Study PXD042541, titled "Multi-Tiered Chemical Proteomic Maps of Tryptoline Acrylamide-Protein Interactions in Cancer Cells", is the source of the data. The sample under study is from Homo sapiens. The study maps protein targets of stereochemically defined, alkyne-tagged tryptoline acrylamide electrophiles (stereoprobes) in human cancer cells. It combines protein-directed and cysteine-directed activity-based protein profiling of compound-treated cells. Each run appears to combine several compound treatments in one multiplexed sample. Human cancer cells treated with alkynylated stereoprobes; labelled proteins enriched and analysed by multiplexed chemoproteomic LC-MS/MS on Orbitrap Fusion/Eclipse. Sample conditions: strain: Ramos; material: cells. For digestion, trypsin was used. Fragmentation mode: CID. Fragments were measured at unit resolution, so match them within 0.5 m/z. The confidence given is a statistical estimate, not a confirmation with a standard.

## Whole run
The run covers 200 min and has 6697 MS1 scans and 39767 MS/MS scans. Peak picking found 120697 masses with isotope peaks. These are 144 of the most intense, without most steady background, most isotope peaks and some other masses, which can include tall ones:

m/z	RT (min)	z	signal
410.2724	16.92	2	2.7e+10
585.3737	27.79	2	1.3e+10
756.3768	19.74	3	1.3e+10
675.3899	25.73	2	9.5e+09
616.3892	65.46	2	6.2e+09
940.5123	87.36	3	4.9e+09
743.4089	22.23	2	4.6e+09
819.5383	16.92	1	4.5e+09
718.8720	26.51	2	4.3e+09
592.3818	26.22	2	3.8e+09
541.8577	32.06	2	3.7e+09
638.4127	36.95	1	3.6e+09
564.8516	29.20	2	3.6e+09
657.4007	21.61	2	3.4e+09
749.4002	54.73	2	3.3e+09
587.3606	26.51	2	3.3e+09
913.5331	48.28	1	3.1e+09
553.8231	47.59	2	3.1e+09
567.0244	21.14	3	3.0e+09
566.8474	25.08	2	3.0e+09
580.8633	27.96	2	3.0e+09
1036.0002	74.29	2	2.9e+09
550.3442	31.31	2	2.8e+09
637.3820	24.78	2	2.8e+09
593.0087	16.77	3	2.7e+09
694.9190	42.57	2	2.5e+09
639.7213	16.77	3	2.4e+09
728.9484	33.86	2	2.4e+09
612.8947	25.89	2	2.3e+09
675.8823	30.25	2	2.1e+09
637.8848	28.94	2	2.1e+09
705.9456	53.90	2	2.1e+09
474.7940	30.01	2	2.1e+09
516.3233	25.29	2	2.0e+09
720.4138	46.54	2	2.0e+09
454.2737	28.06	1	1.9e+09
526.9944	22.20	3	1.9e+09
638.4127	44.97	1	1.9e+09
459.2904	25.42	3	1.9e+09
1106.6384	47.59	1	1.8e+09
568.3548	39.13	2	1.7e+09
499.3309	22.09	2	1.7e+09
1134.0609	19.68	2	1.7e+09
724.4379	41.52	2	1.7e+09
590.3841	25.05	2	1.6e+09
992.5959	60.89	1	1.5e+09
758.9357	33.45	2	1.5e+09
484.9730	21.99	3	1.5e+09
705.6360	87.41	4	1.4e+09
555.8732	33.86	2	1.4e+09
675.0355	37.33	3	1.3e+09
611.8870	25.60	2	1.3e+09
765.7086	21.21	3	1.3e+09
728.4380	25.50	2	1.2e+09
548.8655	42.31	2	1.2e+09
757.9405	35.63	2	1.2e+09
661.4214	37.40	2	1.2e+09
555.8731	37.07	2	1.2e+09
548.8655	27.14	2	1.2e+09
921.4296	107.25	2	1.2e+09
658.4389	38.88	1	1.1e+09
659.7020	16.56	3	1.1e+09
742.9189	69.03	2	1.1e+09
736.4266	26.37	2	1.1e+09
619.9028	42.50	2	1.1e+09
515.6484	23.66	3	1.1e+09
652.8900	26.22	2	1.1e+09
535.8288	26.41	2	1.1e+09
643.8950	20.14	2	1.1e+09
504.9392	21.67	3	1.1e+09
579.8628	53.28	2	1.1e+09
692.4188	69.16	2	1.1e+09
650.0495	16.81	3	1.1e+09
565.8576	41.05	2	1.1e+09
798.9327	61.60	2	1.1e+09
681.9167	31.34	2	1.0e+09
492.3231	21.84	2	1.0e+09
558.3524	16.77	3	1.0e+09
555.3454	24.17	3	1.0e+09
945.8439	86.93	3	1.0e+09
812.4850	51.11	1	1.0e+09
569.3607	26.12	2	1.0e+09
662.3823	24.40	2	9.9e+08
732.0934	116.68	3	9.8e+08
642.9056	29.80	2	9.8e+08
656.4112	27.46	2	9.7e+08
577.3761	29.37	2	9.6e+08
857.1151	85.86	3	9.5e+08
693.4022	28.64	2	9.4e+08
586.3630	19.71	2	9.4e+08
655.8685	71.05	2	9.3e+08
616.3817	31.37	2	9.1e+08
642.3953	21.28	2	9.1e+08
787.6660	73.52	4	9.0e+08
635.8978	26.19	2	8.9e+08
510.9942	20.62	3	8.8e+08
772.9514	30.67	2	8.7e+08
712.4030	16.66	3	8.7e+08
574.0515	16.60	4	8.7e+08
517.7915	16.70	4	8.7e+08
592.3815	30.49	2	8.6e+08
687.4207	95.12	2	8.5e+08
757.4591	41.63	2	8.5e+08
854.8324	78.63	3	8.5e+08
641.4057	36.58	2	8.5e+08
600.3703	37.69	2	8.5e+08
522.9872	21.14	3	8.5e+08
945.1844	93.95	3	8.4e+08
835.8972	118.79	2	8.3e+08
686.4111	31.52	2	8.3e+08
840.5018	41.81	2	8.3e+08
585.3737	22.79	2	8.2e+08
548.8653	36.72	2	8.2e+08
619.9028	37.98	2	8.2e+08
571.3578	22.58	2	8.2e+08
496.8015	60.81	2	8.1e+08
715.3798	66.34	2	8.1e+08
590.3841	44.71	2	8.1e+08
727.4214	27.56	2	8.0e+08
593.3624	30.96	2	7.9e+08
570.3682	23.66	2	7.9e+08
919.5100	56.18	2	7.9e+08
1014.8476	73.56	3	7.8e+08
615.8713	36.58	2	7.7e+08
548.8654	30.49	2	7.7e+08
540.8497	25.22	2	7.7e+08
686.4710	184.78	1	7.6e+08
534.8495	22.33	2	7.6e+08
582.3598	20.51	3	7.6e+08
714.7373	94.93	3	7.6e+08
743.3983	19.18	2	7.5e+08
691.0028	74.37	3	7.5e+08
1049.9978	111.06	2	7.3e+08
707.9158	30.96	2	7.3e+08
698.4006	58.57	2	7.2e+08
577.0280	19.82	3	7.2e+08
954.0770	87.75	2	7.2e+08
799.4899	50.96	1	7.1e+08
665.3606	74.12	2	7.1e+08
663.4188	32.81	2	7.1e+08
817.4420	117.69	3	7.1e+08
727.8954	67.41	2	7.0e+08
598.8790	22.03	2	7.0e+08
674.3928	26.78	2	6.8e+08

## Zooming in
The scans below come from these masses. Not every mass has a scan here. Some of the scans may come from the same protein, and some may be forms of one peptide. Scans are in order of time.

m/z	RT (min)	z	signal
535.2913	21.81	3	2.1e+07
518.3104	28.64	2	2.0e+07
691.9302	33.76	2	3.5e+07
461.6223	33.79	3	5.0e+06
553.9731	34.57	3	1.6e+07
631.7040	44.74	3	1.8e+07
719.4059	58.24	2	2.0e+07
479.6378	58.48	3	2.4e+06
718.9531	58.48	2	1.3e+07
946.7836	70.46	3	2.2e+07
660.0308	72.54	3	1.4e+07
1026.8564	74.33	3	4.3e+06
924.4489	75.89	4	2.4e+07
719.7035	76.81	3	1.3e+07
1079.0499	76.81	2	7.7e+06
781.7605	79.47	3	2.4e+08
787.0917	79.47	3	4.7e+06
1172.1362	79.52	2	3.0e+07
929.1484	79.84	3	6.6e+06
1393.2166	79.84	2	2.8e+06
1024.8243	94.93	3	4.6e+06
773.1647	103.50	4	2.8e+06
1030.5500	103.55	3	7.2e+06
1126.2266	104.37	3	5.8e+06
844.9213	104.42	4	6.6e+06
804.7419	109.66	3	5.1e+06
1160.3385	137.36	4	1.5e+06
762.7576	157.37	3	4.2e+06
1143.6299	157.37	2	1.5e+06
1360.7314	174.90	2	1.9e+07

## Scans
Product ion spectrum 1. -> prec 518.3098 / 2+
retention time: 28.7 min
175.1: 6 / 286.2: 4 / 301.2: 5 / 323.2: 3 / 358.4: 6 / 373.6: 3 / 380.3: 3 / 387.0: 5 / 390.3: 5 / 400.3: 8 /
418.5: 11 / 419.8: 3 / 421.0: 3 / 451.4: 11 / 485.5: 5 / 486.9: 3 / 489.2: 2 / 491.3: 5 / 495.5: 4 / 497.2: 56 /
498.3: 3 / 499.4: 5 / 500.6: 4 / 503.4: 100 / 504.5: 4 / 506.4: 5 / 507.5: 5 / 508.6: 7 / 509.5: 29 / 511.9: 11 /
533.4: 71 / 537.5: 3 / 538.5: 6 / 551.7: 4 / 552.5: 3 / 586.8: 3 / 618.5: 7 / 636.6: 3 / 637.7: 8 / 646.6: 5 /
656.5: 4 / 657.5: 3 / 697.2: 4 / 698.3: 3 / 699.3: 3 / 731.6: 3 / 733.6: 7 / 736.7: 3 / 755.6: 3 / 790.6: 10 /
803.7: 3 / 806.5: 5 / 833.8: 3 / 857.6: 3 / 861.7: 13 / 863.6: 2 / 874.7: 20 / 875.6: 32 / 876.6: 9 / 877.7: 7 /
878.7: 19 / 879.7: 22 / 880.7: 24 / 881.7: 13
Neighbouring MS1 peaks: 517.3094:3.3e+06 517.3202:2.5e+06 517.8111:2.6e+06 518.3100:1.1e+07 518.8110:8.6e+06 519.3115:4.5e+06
Candidate: (+304.21)-IDLSGAR
Certainty: 0.50
Lower-ranked matches: (+304.21)-LDLSGAR (prob. 0.50)
The I/L forms fit the peaks equally well.
From: Nucleolar protein 12 (NOL12, Q9UGY1) (or a close relative)
Peaks accounted for (best match): y4+ (390.3), b1+ (418.5), y5-H2O+ (485.5), y5+ (503.4), y5+ iso1 (504.5), precursor-H2O++ (509.5), b2+ (533.4), b3+ (646.6), b4+ (733.6), b5+ (790.6), b6+ (861.7)

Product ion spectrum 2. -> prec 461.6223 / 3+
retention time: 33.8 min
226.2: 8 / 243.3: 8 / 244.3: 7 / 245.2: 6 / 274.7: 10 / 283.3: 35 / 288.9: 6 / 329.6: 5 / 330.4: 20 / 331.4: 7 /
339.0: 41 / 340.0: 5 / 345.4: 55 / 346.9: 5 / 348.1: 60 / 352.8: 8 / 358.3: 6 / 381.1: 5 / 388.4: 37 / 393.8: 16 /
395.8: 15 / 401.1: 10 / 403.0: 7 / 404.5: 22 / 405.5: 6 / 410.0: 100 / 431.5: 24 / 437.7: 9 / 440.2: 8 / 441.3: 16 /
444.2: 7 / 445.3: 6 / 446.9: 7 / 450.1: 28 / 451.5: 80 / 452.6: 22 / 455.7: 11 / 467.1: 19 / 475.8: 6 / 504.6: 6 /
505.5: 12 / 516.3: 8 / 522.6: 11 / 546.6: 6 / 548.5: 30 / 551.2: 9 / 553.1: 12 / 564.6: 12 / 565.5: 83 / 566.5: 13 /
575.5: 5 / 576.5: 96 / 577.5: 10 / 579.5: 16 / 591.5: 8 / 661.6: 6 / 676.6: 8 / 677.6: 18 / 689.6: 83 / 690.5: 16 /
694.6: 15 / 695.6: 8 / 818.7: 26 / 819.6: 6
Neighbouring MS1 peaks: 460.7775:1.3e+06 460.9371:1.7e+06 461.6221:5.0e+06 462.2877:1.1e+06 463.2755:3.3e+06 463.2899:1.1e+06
Candidate: (+304.21)-SIAIENK(+304.21)
Certainty: 0.90
Lower-ranked matches: none
From: Zinc finger protein 281 (ZNF281, Q9Y2X9)
Peaks accounted for: y2++ (283.3), b4++ (345.4), y3++ (348.1), b5-H2O++ (401.1), y4++ (404.5), b5++ (410.0), y5++ (440.2), y1+ (451.5), y1+ iso1 (452.6), b6++ (467.1), b2+ (505.5), a3+ or y2-NH3+ (548.5), y2+ (565.5), y2+ iso1 (566.5), b3+ (576.5), b3+ iso1 (577.5), y3-H2O+ (676.6), y3-NH3+ (677.6), b4+ (689.6), b4+ iso1 (690.5), y3+ (694.6), y3+ iso1 (695.6), b5+ (818.7), b5+ iso1 (819.6)

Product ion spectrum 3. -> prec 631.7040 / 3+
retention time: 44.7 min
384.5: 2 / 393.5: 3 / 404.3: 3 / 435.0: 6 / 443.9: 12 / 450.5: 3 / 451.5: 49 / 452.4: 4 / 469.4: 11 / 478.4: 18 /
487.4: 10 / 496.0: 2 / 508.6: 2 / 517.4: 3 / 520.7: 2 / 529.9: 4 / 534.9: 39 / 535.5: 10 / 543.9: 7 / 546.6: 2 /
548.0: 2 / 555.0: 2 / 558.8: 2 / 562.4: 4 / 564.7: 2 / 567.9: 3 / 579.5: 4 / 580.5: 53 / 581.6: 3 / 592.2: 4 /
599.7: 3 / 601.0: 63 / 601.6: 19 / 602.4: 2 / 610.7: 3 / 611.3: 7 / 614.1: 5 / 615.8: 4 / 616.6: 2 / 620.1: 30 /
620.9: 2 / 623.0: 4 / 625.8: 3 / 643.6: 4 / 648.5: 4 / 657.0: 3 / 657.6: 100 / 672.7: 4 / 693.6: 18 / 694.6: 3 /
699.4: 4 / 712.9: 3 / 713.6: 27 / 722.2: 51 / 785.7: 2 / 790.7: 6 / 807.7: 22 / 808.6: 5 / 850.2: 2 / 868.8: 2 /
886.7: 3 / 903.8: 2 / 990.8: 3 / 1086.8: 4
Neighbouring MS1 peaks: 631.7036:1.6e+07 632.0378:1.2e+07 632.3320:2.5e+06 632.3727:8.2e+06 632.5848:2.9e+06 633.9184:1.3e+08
Candidate: (+304.21)-HETLTSLNLEK(+304.21)
Certainty: 0.99
Lower-ranked matches: none
From: Protein FAM162A (FAM162A, Q96A26)
Peaks accounted for: b5++ (443.9), y1+ (451.5), y1+ iso1 (452.4), b6-H2O++ (478.4), b6++ (487.4), b7-H2O++ (534.9), y7++ (555.0), y2+ (580.5), y2+ iso1 (581.6), b8++ (601.0), b9++ (657.6), y3+ (693.6), y3+ iso1 (694.6), b10++ (722.2), b4+ (785.7), y4+ (807.7), y4+ iso1 (808.6), b5+ (886.7), b7+ (1086.8)

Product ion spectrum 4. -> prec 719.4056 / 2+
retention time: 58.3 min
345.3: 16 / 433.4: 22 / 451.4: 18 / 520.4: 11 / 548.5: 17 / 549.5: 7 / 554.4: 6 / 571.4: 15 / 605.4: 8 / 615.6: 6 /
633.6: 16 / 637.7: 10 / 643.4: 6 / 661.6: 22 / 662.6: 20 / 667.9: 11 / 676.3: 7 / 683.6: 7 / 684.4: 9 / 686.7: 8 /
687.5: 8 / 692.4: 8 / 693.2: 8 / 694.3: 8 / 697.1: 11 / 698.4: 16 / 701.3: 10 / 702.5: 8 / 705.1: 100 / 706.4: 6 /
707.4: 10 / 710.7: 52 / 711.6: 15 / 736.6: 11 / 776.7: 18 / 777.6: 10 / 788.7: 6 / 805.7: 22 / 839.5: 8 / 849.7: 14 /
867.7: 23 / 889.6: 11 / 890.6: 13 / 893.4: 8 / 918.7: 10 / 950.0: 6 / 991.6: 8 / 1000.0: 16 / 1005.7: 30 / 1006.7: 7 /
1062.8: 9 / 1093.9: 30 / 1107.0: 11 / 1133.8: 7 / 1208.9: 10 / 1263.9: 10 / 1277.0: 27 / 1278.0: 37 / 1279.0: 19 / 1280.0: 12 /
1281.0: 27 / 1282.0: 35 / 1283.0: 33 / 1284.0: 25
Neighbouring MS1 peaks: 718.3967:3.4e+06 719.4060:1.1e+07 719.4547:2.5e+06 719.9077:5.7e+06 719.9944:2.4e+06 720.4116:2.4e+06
Candidate: (+304.21)-QSISFPEGLR
Certainty: 0.98
Lower-ranked matches: none
From: FERM, ARHGEF and pleckstrin domain-containing protein 2 (FARP2, O94887)
Peaks accounted for: y3+ (345.3), b1+ (433.4), b2+ (520.4), y5-NH3+ (554.4), y5+ (571.4), b3-H2O+ (615.6), b3+ (633.6), precursor-H2O++ (710.7), y7-NH3+ (788.7), y7+ (805.7), b5-H2O+ (849.7), b5+ (867.7), y8+ (918.7), y9+ (1005.7), y9+ iso1 (1006.7), b7+ (1093.9), b8-NH3+ (1133.8), b9+ (1263.9)

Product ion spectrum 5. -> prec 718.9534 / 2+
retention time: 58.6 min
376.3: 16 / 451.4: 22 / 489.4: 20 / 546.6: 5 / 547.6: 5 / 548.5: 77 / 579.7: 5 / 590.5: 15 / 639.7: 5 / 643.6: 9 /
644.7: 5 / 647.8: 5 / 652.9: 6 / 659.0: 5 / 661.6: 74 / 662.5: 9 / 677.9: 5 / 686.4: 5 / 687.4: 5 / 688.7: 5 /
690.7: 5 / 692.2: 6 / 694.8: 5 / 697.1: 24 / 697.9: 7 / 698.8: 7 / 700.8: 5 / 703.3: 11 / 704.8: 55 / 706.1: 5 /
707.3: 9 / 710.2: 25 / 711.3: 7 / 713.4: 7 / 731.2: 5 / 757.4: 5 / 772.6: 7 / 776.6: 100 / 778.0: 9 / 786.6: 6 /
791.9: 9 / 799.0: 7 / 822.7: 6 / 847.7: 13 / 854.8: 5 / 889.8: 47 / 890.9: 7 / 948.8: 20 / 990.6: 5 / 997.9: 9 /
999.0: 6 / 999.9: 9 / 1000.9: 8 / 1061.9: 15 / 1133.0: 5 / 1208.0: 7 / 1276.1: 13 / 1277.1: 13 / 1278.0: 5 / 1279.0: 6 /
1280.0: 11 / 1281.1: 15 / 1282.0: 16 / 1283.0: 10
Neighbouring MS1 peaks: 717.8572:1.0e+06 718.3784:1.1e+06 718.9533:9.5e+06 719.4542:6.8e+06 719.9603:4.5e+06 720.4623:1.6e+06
Candidate: (+304.21)-ALTADLPK(+304.21)
Certainty: 0.99
Lower-ranked matches: none
From: FERM, ARHGEF and pleckstrin domain-containing protein 2 (FARP2, O94887)
Peaks accounted for: b1+ (376.3), y1+ (451.4), b2+ (489.4), y2+ (548.5), b3+ (590.5), b4-H2O+ or y3-H2O+ (643.6), y3+ or b4+ (661.6), precursor-H2O++ (710.2), y4+ (776.6), y5+ (847.7), b6+ (889.8), b6+ iso1 (890.9), y6+ (948.8), y7+ (1061.9)

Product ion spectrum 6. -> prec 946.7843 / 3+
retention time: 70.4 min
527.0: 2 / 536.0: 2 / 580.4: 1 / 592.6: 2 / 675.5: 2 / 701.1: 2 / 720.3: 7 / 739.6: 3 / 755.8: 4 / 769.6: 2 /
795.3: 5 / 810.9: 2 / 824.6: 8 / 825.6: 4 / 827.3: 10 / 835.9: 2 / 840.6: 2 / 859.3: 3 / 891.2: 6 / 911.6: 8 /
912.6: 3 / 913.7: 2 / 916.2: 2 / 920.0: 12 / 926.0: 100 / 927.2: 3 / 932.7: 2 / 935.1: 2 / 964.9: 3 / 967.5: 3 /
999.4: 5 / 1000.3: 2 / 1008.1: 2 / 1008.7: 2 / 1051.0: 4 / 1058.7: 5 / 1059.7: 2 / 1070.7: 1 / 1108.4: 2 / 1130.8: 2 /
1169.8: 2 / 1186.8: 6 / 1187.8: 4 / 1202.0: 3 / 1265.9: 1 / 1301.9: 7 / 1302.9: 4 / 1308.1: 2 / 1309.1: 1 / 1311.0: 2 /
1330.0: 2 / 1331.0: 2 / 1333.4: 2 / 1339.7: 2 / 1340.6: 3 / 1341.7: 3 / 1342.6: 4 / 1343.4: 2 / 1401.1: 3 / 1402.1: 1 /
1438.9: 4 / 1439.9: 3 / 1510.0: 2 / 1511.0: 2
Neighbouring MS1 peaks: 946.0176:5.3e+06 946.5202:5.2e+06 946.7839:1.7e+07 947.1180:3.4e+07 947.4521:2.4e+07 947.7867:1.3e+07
Candidate: (+304.21)-AM(+15.99)TDTFTLQAHDQFSPFSSSSGR
Certainty: 0.99
Lower-ranked matches: none
From: Methylcrotonoyl-CoA carboxylase subunit alpha, mitochondrial (MCCC1, Q96RQ3)
Peaks accounted for: y13++ (720.3), b4+ (739.6), y14++ (755.8), b11++ (769.6), y8+ (824.6), y8+ iso1 (825.6), b12++ (827.3), b13++ (891.2), y9+ (911.6), y9+ iso1 (912.6), y17++ (926.0), b14++ (964.9), y19++ (1051.0), y10+ (1058.7), y10+ iso1 (1059.7), y11+ (1186.8), y11+ iso1 (1187.8), b8+ (1202.0), b9+ (1330.0), b9+ iso1 (1331.0), b10+ (1401.1), b10+ iso1 (1402.1), y13+ (1438.9), y13+ iso1 (1439.9), y14+ (1510.0), y14+ iso1 (1511.0)

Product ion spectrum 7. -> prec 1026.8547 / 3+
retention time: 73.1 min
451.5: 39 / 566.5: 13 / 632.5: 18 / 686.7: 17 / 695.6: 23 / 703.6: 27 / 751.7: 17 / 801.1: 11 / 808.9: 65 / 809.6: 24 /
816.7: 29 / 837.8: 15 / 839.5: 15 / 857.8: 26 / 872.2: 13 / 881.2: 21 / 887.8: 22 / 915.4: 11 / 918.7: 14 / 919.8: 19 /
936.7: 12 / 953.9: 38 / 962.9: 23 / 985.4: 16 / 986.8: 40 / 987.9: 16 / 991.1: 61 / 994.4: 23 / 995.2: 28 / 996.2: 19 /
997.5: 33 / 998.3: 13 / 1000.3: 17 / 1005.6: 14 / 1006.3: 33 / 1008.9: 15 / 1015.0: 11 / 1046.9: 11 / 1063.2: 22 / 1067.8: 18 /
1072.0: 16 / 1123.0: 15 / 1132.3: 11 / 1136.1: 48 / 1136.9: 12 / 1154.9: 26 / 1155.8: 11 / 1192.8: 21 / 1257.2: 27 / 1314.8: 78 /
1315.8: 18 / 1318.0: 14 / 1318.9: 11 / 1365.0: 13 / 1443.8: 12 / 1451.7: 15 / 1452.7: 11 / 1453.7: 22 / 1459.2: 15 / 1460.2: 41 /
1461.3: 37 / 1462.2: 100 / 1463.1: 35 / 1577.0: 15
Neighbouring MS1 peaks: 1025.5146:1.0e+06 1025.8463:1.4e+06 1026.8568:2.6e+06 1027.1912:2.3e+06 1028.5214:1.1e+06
Candidate: (+304.21)-NNVAIAVTYN(+0.98)HDGSYSMQIEDK(+304.21)
Certainty: 0.80
Lower-ranked matches: none
From: Methylcrotonoyl-CoA carboxylase subunit alpha, mitochondrial (MCCC1, Q96RQ3), if the peptide is right
Peaks accounted for: y1+ (451.5), y2+ (566.5), b3+ (632.5), y3+ (695.6), b4+ (703.6), b12++ (809.6), b5+ (816.7), y12++ (857.8), b6+ (887.8), y13++ (915.4), y5-H2O+ (918.7), y5+ (936.7), b7+ (986.8), b7+ iso1 (987.9), b17-H2O++ (1063.2), y6+ (1067.8), y17++ (1132.3), b18++ (1136.1), y7+ (1154.9), y7+ iso1 (1155.8), b19++ (1192.8), b20++ (1257.2), b21++ (1314.8), y11+ (1577.0)

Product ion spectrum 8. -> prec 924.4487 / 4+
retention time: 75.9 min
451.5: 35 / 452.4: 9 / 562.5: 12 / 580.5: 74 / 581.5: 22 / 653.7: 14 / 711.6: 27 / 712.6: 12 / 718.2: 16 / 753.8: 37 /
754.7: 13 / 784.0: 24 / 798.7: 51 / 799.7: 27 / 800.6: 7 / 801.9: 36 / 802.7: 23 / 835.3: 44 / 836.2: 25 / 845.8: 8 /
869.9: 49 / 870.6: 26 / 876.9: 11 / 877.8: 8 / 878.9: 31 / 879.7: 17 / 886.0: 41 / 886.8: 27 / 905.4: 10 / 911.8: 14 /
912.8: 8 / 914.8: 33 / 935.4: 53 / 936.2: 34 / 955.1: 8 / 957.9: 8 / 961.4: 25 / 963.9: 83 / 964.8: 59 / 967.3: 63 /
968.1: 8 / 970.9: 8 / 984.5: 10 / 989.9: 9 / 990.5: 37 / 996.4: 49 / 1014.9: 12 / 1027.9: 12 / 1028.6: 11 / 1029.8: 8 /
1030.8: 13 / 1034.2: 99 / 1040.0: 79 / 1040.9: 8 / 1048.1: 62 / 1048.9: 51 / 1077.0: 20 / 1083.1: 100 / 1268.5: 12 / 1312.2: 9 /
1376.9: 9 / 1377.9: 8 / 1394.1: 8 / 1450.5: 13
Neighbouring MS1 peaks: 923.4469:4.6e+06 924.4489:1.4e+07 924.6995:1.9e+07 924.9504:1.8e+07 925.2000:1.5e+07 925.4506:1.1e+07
Candidate: (+304.21)-NSMHVDMADEAYSIGPAPSQQSYLSMEK(+304.21)
Certainty: 0.90
Lower-ranked matches: none
From: Methylcrotonoyl-CoA carboxylase subunit alpha, mitochondrial (MCCC1, Q96RQ3)
Peaks accounted for: y1+ (451.5), y1+ iso1 (452.4), y2-H2O+ (562.5), y2+ (580.5), y2+ iso1 (581.5), b9++ (653.7), y3+ (711.6), y3+ iso1 (712.6), b10++ (718.2), b11++ (753.8), y4+ (798.7), y4+ iso1 (799.7), b12++ (835.3), y5+ (911.8), y5+ iso1 (912.8), b15++ (963.9), y15++ (970.9)

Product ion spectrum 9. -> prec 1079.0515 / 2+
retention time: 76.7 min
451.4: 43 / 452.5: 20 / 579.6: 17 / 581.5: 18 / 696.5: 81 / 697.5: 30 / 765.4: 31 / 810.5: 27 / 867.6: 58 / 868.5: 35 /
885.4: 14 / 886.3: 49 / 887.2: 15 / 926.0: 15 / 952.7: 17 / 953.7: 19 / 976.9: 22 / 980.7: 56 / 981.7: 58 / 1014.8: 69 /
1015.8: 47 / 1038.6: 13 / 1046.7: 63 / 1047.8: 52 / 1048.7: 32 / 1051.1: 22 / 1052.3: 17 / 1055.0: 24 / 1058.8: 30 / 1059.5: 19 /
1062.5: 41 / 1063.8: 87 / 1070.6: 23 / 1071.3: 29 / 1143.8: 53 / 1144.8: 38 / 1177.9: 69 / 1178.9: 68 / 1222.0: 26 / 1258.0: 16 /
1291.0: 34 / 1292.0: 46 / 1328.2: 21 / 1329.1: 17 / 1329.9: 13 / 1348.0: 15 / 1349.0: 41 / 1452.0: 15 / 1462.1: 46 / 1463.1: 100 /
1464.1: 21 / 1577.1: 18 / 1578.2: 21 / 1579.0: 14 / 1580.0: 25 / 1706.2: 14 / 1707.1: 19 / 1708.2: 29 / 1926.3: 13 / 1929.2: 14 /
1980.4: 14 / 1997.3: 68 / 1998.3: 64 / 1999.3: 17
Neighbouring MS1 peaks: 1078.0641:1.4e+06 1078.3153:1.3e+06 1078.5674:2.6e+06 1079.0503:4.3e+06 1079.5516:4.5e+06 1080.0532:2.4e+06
Candidate: (+304.21)-FEDNGIYFC(+57.02)QQK(+304.21)
Certainty: 0.99
Lower-ranked matches: none
From: B-cell antigen receptor complex-associated protein beta chain (CD79B, P40259)
Peaks accounted for: y1+ (451.4), y2+ (579.6), b2+ (581.5), b3+ (696.5), b3+ iso1 (697.5), b4+ (810.5), b5+ or y4+ (867.6), a6+ (952.7), b6+ (980.7), y5+ (1014.8), y5+ iso1 (1015.8), b7+ (1143.8), b7+ iso1 (1144.8), y6+ (1177.9), y7+ (1291.0), y8-H2O+ (1329.9), y8+ (1348.0), y9+ (1462.1), y10+ (1577.1), y10+ iso1 (1578.2), y11+ (1706.2), b11+ (1707.1)

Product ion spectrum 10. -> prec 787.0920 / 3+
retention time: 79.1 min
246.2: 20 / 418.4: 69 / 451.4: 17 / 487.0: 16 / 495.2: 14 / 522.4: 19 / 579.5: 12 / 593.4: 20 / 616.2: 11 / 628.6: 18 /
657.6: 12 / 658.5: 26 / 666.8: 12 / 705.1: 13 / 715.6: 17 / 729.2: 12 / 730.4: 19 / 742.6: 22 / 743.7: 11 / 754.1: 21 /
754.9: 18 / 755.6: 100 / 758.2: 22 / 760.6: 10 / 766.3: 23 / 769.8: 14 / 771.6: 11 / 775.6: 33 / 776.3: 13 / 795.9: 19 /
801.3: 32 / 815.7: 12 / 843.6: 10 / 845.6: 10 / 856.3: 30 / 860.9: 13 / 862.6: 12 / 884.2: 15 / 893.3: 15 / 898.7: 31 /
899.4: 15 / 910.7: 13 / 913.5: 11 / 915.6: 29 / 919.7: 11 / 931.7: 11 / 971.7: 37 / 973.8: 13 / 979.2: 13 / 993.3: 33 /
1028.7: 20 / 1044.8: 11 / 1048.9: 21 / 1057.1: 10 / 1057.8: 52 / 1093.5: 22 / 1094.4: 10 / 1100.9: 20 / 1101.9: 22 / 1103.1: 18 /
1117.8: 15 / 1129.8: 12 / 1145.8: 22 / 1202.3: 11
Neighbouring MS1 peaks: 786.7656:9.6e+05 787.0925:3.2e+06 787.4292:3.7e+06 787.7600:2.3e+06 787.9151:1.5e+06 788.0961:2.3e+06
Candidate: not identified

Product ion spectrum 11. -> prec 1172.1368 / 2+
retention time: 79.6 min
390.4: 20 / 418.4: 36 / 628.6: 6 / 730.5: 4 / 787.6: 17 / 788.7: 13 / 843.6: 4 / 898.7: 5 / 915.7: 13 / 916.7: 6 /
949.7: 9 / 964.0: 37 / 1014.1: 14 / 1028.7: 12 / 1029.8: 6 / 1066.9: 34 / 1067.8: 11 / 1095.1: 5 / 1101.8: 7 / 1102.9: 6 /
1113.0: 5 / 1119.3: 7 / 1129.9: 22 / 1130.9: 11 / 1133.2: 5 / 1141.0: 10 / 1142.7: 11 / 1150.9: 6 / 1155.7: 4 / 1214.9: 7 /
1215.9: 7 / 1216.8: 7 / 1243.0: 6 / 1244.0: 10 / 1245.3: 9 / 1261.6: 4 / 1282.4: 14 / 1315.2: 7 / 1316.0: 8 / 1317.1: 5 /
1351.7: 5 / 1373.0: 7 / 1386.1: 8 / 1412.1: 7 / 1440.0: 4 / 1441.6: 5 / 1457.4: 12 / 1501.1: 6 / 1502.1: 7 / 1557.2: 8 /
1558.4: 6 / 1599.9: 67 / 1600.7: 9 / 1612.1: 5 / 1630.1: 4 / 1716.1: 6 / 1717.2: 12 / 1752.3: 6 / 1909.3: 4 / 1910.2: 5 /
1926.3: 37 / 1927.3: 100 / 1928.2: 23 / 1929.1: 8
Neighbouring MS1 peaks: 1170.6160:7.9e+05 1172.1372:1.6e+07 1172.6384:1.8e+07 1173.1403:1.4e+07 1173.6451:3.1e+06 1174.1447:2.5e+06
Candidate: (+304.21)-IPLSQEEITLQGHAFEAR
Certainty: 0.99
Lower-ranked matches: none
From: Methylcrotonoyl-CoA carboxylase subunit alpha, mitochondrial (MCCC1, Q96RQ3)
Peaks accounted for: a1+ (390.4), b1+ (418.4), b3+ (628.6), y6+ (730.5), y7+ (787.6), b5+ (843.6), y8-NH3+ (898.7), y8+ (915.7), y8+ iso1 (916.7), y17++ (964.0), y9+ (1028.7), y9+ iso1 (1029.8), b7+ (1101.8), b7+ iso1 (1102.9), y10+ (1129.9), y10+ iso1 (1130.9), b8+ (1214.9), b8+ iso1 (1215.9), y11+ (1243.0), b9+ (1316.0), b9+ iso1 (1317.1), b10-NH3+ (1412.1), y13+ (1501.1), y13+ iso1 (1502.1), b11+ (1557.2), b11+ iso1 (1558.4), y14-NH3+ (1612.1), y15+ (1716.1), y17-NH3+ (1909.3), y17-NH3+ iso1 (1910.2), y17+ (1926.3)

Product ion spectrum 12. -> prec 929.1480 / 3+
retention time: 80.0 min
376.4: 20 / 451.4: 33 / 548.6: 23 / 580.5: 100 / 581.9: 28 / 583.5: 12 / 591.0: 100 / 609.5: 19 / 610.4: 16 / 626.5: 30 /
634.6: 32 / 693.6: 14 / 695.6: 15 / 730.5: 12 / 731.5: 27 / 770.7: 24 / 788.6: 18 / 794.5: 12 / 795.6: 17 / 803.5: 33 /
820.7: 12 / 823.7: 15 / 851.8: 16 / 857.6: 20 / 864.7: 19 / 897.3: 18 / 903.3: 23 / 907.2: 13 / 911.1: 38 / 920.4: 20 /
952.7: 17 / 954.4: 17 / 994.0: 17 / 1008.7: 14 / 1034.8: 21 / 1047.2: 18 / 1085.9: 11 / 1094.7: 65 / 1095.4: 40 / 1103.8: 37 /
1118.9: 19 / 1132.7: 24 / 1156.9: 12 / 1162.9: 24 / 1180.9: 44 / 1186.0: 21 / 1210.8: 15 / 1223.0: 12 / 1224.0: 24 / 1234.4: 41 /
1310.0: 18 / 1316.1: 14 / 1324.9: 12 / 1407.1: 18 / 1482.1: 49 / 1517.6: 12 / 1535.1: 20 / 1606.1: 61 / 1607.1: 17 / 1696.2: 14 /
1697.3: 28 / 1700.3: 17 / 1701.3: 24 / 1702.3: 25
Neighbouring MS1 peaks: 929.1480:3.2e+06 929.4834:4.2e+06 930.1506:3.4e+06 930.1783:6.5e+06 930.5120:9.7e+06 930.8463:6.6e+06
Candidate: YLSSVSSQETQGGPLAPMTGTIEK(+304.21)
Certainty: 0.99
Lower-ranked matches: none
From: Methylcrotonoyl-CoA carboxylase subunit alpha, mitochondrial (MCCC1, Q96RQ3)
Peaks accounted for: y1+ or b4+ (451.4), y2+ (580.5), y8++ (591.0), a6+ (609.5), y9++ (626.5), b12++ (634.6), y3+ (693.6), y13++ (788.6), y4+ or b16-H2O++ (794.5), b16++ (803.5), y5+ (851.8), y15++ (903.3), y6+ (952.7), b21++ (1047.2), b22-H2O++ (1094.7), b22++ (1103.8), y19++ (1118.9), y8+ (1180.9), b11+ (1210.8), b13+ (1324.9), b15+ (1535.1), b16+ (1606.1), b16+ iso1 (1607.1)

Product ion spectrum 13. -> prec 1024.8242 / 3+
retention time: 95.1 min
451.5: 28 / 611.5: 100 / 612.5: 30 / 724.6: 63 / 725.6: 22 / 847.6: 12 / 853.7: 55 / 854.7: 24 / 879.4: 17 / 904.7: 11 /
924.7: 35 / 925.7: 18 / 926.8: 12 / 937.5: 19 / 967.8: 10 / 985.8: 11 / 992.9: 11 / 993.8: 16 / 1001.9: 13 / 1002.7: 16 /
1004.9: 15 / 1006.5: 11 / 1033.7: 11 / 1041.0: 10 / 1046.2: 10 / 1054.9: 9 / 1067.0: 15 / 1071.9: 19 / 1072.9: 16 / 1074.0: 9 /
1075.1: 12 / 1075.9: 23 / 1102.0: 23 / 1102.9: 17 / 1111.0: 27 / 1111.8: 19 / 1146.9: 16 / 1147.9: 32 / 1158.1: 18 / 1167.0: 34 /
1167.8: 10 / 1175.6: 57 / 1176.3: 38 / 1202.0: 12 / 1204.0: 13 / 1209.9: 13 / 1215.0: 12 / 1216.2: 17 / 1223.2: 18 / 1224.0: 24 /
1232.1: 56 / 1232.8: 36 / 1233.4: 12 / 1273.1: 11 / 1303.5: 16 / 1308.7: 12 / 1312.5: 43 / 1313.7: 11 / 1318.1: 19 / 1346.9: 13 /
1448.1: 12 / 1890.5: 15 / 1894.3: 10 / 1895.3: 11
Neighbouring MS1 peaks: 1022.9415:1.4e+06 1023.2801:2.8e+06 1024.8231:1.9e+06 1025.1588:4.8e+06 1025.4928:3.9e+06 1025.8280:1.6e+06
Candidate: TSAAQAIHPGC(+57.02)GFLSENMEFAELC(+57.02)K(+304.21)
Certainty: 0.90
Lower-ranked matches: none
From: Methylcrotonoyl-CoA carboxylase subunit alpha, mitochondrial (MCCC1, Q96RQ3)
Peaks accounted for: y1+ (451.5), y2+ (611.5), y2+ iso1 (612.5), y3+ (724.6), y3+ iso1 (725.6), y4+ (853.7), y4+ iso1 (854.7), y5+ (924.7), y5+ iso1 (925.7), b19++ (1001.9), y6+ (1071.9), y6+ iso1 (1072.9), b20++ (1075.1)

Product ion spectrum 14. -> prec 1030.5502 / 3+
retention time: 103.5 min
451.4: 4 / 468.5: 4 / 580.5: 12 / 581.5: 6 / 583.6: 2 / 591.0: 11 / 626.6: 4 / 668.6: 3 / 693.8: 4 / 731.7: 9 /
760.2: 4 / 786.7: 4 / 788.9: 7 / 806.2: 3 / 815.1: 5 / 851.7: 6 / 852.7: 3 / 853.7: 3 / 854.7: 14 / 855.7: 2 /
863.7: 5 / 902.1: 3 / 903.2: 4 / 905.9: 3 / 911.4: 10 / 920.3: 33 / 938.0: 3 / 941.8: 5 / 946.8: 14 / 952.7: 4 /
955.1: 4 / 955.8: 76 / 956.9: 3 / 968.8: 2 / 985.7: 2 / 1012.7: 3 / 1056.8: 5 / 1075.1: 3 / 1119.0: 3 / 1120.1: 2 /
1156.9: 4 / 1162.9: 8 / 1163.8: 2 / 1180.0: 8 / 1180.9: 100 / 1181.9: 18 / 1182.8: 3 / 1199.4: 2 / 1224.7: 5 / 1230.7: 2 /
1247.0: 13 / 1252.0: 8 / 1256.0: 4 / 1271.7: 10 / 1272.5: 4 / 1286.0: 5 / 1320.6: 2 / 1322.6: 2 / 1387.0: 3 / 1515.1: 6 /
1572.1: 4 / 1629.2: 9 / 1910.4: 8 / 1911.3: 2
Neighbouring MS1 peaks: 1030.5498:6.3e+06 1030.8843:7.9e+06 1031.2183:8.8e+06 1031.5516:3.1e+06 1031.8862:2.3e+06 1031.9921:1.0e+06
Compared with scan 12, the neutral mass is about 304.21 Da heavier. The peaks in common include that scan's y5+, y6+, y8+, y8++, y9++, y13++, y15++ and y19++. Shifted by that mass, divided by the ion's charge: scan 12's b11+ to 1515.1, b12++ to 786.7, b13+ to 1629.2, b16+ to 1910.4, b16++ to 955.8.
Candidate: (+304.21)-YLSSVSSQETQGGPLAPMTGTIEK(+304.21)
Certainty: 0.99
Lower-ranked matches: none
From: Methylcrotonoyl-CoA carboxylase subunit alpha, mitochondrial (MCCC1, Q96RQ3)
Peaks accounted for: y1+ (451.4), b1+ (468.5), y2+ (580.5), y8++ (591.0), y9++ (626.6), b3+ (668.6), y3+ (693.8), y11++ (731.7), y12++ (760.2), b12++ (786.7), y13++ (788.9), b13-H2O++ (806.2), b13++ (815.1), y5+ (851.7), b5+ (854.7), b5+ iso1 (855.7), b14++ (863.7), y15++ (903.2), b15-H2O++ (911.4), b15++ (920.3), b6+ (941.8), b16-H2O++ (946.8), y6+ (952.7), b16++ (955.8), y19++ (1119.0), b8+ (1156.9), y8-H2O+ (1162.9), y8+ (1180.9), y8+ iso1 (1181.9), b21++ (1199.4), b22-H2O++ or y22-NH3++ (1247.0), y9+ (1252.0), b9+ (1286.0), b23++ (1320.6), b10+ (1387.0), b11+ (1515.1), b12+ (1572.1), b13+ (1629.2), b16+ (1910.4), b16+ iso1 (1911.3)

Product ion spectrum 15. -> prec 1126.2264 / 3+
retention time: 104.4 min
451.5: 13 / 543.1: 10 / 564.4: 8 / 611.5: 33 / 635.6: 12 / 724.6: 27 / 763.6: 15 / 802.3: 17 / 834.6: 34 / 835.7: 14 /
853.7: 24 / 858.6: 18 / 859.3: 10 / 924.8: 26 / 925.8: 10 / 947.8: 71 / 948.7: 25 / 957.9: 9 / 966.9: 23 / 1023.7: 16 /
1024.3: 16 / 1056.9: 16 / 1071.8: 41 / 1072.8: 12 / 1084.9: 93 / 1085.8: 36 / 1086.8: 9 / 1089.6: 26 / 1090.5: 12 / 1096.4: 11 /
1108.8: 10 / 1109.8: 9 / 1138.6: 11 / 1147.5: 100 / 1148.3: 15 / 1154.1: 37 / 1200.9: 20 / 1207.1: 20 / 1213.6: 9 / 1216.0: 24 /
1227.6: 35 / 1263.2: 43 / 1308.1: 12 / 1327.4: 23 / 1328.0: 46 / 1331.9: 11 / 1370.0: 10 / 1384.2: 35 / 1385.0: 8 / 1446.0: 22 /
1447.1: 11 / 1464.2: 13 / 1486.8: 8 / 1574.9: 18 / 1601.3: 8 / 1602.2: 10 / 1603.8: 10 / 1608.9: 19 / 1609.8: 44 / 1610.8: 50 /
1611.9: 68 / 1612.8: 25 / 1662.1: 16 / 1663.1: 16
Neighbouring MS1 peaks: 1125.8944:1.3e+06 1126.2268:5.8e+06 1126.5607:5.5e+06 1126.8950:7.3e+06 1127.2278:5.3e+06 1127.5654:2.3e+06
Against scan 13, this peptide measures about 304.21 Da heavier. The peaks in common include scan 13's y1+, y2+, y3+, y4+, y5+ and y6+. Moved by the same mass, divided by the ion's charge: scan 13's b20++ to 1227.6.
Candidate: (+304.21)-TSAAQAIHPGC(+57.02)GFLSENMEFAELC(+57.02)K(+304.21)
Certainty: 0.99
Lower-ranked matches: none
From: Methylcrotonoyl-CoA carboxylase subunit alpha, mitochondrial (MCCC1, Q96RQ3)
Peaks accounted for: y1+ (451.5), b8++ (543.1), b3+ (564.4), y2+ (611.5), b4+ (635.6), y3+ (724.6), b5+ (763.6), b13++ (802.3), b6+ (834.6), y4+ (853.7), b14++ (858.6), y5+ (924.8), y5+ iso1 (925.8), b7+ (947.8), b7+ iso1 (948.7), b16-H2O++ (957.9), b16++ (966.9), b17++ (1023.7), a8+ (1056.9), y6+ (1071.8), y6+ iso1 (1072.8), b8+ (1084.9), b8+ iso1 (1085.8), y17++ (1147.5), y7+ (1200.9), y18++ (1216.0), b20++ (1227.6), y20++ (1308.1), b22++ (1327.4), y8+ (1331.9), y9+ (1446.0), y9+ iso1 (1447.1), y10+ (1574.9)

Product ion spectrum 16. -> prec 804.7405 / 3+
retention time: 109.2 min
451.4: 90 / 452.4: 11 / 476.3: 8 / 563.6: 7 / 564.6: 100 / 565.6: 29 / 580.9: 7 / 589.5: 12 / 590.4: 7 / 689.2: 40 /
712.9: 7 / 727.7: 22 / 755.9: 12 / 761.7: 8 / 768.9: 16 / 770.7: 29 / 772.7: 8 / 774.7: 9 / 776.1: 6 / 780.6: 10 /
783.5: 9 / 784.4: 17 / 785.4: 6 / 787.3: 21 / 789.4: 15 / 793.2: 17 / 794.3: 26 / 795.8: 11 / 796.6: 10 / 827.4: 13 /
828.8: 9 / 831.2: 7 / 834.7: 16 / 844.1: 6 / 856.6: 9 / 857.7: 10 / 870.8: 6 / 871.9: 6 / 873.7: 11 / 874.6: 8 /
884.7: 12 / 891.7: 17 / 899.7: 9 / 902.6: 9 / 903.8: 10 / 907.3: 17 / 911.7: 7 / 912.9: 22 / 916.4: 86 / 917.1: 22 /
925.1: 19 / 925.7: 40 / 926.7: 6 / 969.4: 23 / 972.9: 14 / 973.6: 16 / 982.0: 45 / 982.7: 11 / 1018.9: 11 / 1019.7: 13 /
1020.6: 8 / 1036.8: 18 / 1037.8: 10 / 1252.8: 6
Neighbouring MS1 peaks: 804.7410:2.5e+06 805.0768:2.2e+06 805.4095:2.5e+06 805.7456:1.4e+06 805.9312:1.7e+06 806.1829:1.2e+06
Candidate: TFQVLGNLYSEGDC(+57.02)TYLK(+304.21)
Certainty: 0.99
Lower-ranked matches: none
From: Methylcrotonoyl-CoA carboxylase subunit alpha, mitochondrial (MCCC1, Q96RQ3)
Peaks accounted for: y1+ (451.4), y1+ iso1 (452.4), b4+ (476.3), y2+ (564.6), y2+ iso1 (565.6), y7++ (580.9), b5+ (589.5), y9++ (689.2), b13++ (712.9), y3+ (727.7), y10-H2O++ (761.7), y10++ (770.7), b14++ (793.2), y4+ (828.8), b15-H2O++ (834.7), b8-NH3+ (856.6), b8+ (873.7), y13++ (912.9), b16++ (925.1), y14++ (969.4), y15++ (1018.9), b9+ (1036.8), b9+ iso1 (1037.8), b11+ (1252.8)

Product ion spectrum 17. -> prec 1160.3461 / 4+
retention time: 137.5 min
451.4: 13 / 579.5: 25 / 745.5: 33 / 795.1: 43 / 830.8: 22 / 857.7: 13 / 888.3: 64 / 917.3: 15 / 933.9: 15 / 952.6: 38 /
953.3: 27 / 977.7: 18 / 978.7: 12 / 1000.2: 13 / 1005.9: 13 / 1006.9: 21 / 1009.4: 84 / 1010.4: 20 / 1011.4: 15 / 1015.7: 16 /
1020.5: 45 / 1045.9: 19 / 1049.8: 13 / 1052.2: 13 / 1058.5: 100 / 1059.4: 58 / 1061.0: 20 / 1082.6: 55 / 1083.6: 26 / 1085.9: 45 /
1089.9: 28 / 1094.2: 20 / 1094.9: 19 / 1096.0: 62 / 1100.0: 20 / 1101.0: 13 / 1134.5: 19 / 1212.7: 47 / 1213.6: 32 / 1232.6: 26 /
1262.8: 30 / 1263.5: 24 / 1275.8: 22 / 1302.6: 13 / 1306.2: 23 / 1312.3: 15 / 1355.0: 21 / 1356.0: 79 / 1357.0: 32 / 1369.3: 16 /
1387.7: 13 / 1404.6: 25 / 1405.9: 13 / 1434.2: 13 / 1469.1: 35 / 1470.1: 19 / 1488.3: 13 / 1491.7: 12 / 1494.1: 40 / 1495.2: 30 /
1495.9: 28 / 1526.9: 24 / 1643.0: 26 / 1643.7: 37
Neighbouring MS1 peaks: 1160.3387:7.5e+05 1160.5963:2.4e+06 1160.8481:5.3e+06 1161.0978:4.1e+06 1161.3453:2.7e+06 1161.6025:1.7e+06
Candidate: (+304.21)-TNESQISNNINMQSYSVEMPTVSSSGGIIGTGIDELQK(+304.21) as its M+1 isotope
Certainty: 0.40
Lower-ranked matches: (+304.21)-C(+57.02)GRQLSGGWVQHC(+57.02)YEVSLRGC(+57.02)LLLDLLVC(+57.02)FSRPPGSR as its M+1 isotope (prob. 0.10)
Another sequence also explains some of the peaks.
From: Zinc finger protein 281 (ZNF281, Q9Y2X9), if the peptide is right
Peaks accounted for (best match): y1+ (451.4), y2+ (579.5), y19++ (1082.6), b10-H2O+ (1387.7), b10+ (1405.9), y26++ (1494.1)

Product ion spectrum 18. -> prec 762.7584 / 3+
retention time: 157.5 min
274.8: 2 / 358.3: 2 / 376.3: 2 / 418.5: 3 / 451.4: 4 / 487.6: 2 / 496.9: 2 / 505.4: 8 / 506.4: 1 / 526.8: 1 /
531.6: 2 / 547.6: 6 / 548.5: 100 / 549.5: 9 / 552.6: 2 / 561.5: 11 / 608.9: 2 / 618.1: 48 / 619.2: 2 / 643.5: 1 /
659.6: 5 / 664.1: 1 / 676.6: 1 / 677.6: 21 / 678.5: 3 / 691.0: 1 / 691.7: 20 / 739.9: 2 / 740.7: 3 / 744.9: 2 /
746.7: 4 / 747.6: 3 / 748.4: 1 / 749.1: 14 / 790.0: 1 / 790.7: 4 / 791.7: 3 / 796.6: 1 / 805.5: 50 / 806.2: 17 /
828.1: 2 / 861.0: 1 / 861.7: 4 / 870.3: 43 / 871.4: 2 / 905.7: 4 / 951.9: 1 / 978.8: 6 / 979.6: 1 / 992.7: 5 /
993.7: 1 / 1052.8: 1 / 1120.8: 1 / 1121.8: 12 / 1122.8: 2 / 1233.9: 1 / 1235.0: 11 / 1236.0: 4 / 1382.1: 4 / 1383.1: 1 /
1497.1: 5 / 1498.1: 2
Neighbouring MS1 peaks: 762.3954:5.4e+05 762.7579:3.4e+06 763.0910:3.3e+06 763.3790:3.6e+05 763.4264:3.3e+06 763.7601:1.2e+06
Candidate: (+304.21)-LLDNTMEIFDIEPK(+304.21)
Certainty: 0.99
Lower-ranked matches: none
From: FERM, ARHGEF and pleckstrin domain-containing protein 2 (FARP2, O94887)
Peaks accounted for: b1+ (418.5), y1+ (451.4), y2+ (548.5), y2+ iso1 (549.5), b7-H2O++ (552.6), b7++ (561.5), b8++ (618.1), y3-H2O+ (659.6), y3+ (677.6), y3+ iso1 (678.5), b9++ (691.7), b10++ (749.1), y4+ (790.7), b11++ (805.5), b5+ (861.7), b12++ (870.3), y5+ (905.7), b6+ (992.7), b6+ iso1 (993.7), b7+ (1121.8), b7+ iso1 (1122.8), b8+ (1235.0), b8+ iso1 (1236.0), b9+ (1382.1), b9+ iso1 (1383.1), b10+ (1497.1), b10+ iso1 (1498.1)

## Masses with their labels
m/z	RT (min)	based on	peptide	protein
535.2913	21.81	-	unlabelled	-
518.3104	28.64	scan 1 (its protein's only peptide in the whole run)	(+304.21)-IDLSGAR (I or L uncertain)	NOL12 (or a close relative) (rests on one peptide)
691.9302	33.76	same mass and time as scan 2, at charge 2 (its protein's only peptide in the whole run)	(+304.21)-SIAIENK(+304.21)	ZNF281 (rests on one peptide)
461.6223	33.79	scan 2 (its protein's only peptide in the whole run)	(+304.21)-SIAIENK(+304.21)	ZNF281 (rests on one peptide)
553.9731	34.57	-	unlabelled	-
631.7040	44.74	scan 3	(+304.21)-HETLTSLNLEK(+304.21)	FAM162A
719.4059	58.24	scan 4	(+304.21)-QSISFPEGLR	FARP2
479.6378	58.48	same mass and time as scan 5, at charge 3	(+304.21)-ALTADLPK(+304.21)	FARP2
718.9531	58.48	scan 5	(+304.21)-ALTADLPK(+304.21)	FARP2
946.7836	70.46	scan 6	(+304.21)-AM(+15.99)TDTFTLQAHDQFSPFSSSSGR	MCCC1
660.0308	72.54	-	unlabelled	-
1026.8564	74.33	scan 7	(+304.21)-NNVAIAVTYN(+0.98)HDGSYSMQIEDK(+304.21) (uncertain)	MCCC1, if the peptide is right
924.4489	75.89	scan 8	(+304.21)-NSMHVDMADEAYSIGPAPSQQSYLSMEK(+304.21)	MCCC1
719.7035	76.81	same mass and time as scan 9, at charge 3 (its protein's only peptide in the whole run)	(+304.21)-FEDNGIYFC(+57.02)QQK(+304.21)	CD79B (rests on one peptide)
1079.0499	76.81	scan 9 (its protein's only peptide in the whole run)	(+304.21)-FEDNGIYFC(+57.02)QQK(+304.21)	CD79B (rests on one peptide)
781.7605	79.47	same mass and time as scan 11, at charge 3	(+304.21)-IPLSQEEITLQGHAFEAR	MCCC1
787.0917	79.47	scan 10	unlabelled	-
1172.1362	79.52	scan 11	(+304.21)-IPLSQEEITLQGHAFEAR	MCCC1
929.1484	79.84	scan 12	YLSSVSSQETQGGPLAPMTGTIEK(+304.21)	MCCC1
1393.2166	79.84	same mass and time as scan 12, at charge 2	YLSSVSSQETQGGPLAPMTGTIEK(+304.21)	MCCC1
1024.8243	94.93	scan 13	TSAAQAIHPGC(+57.02)GFLSENMEFAELC(+57.02)K(+304.21)	MCCC1
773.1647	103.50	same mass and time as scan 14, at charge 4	(+304.21)-YLSSVSSQETQGGPLAPMTGTIEK(+304.21)	MCCC1
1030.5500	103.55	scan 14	(+304.21)-YLSSVSSQETQGGPLAPMTGTIEK(+304.21)	MCCC1
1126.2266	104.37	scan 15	(+304.21)-TSAAQAIHPGC(+57.02)GFLSENMEFAELC(+57.02)K(+304.21)	MCCC1
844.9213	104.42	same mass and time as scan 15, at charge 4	(+304.21)-TSAAQAIHPGC(+57.02)GFLSENMEFAELC(+57.02)K(+304.21)	MCCC1
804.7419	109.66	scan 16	TFQVLGNLYSEGDC(+57.02)TYLK(+304.21)	MCCC1
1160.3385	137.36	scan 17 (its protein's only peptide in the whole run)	(+304.21)-TNESQISNNINMQSYSVEMPTVSSSGGIIGTGIDELQK(+304.21) as its M+1 isotope (only a guess)	ZNF281, if the peptide is right (rests on one peptide)
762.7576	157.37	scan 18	(+304.21)-LLDNTMEIFDIEPK(+304.21)	FARP2
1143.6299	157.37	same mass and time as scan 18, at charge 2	(+304.21)-LLDNTMEIFDIEPK(+304.21)	FARP2
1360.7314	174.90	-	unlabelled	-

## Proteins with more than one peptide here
- Scans 4, 5 and 18: 3 peptides of FERM, ARHGEF and pleckstrin domain-containing protein 2 (FARP2, O94887). These scans cover residues 50-63 and 378-395 of its 1054 residues.
- Scans 6, 8, 11, 12, 13, 14, 15 and 16: 6 peptides of Methylcrotonoyl-CoA carboxylase subunit alpha, mitochondrial (MCCC1, Q96RQ3). These scans cover residues 85-112, 119-143, 368-385, 521-543, 582-599 and 636-659 of its 725 residues. Scan 7 may belong here too.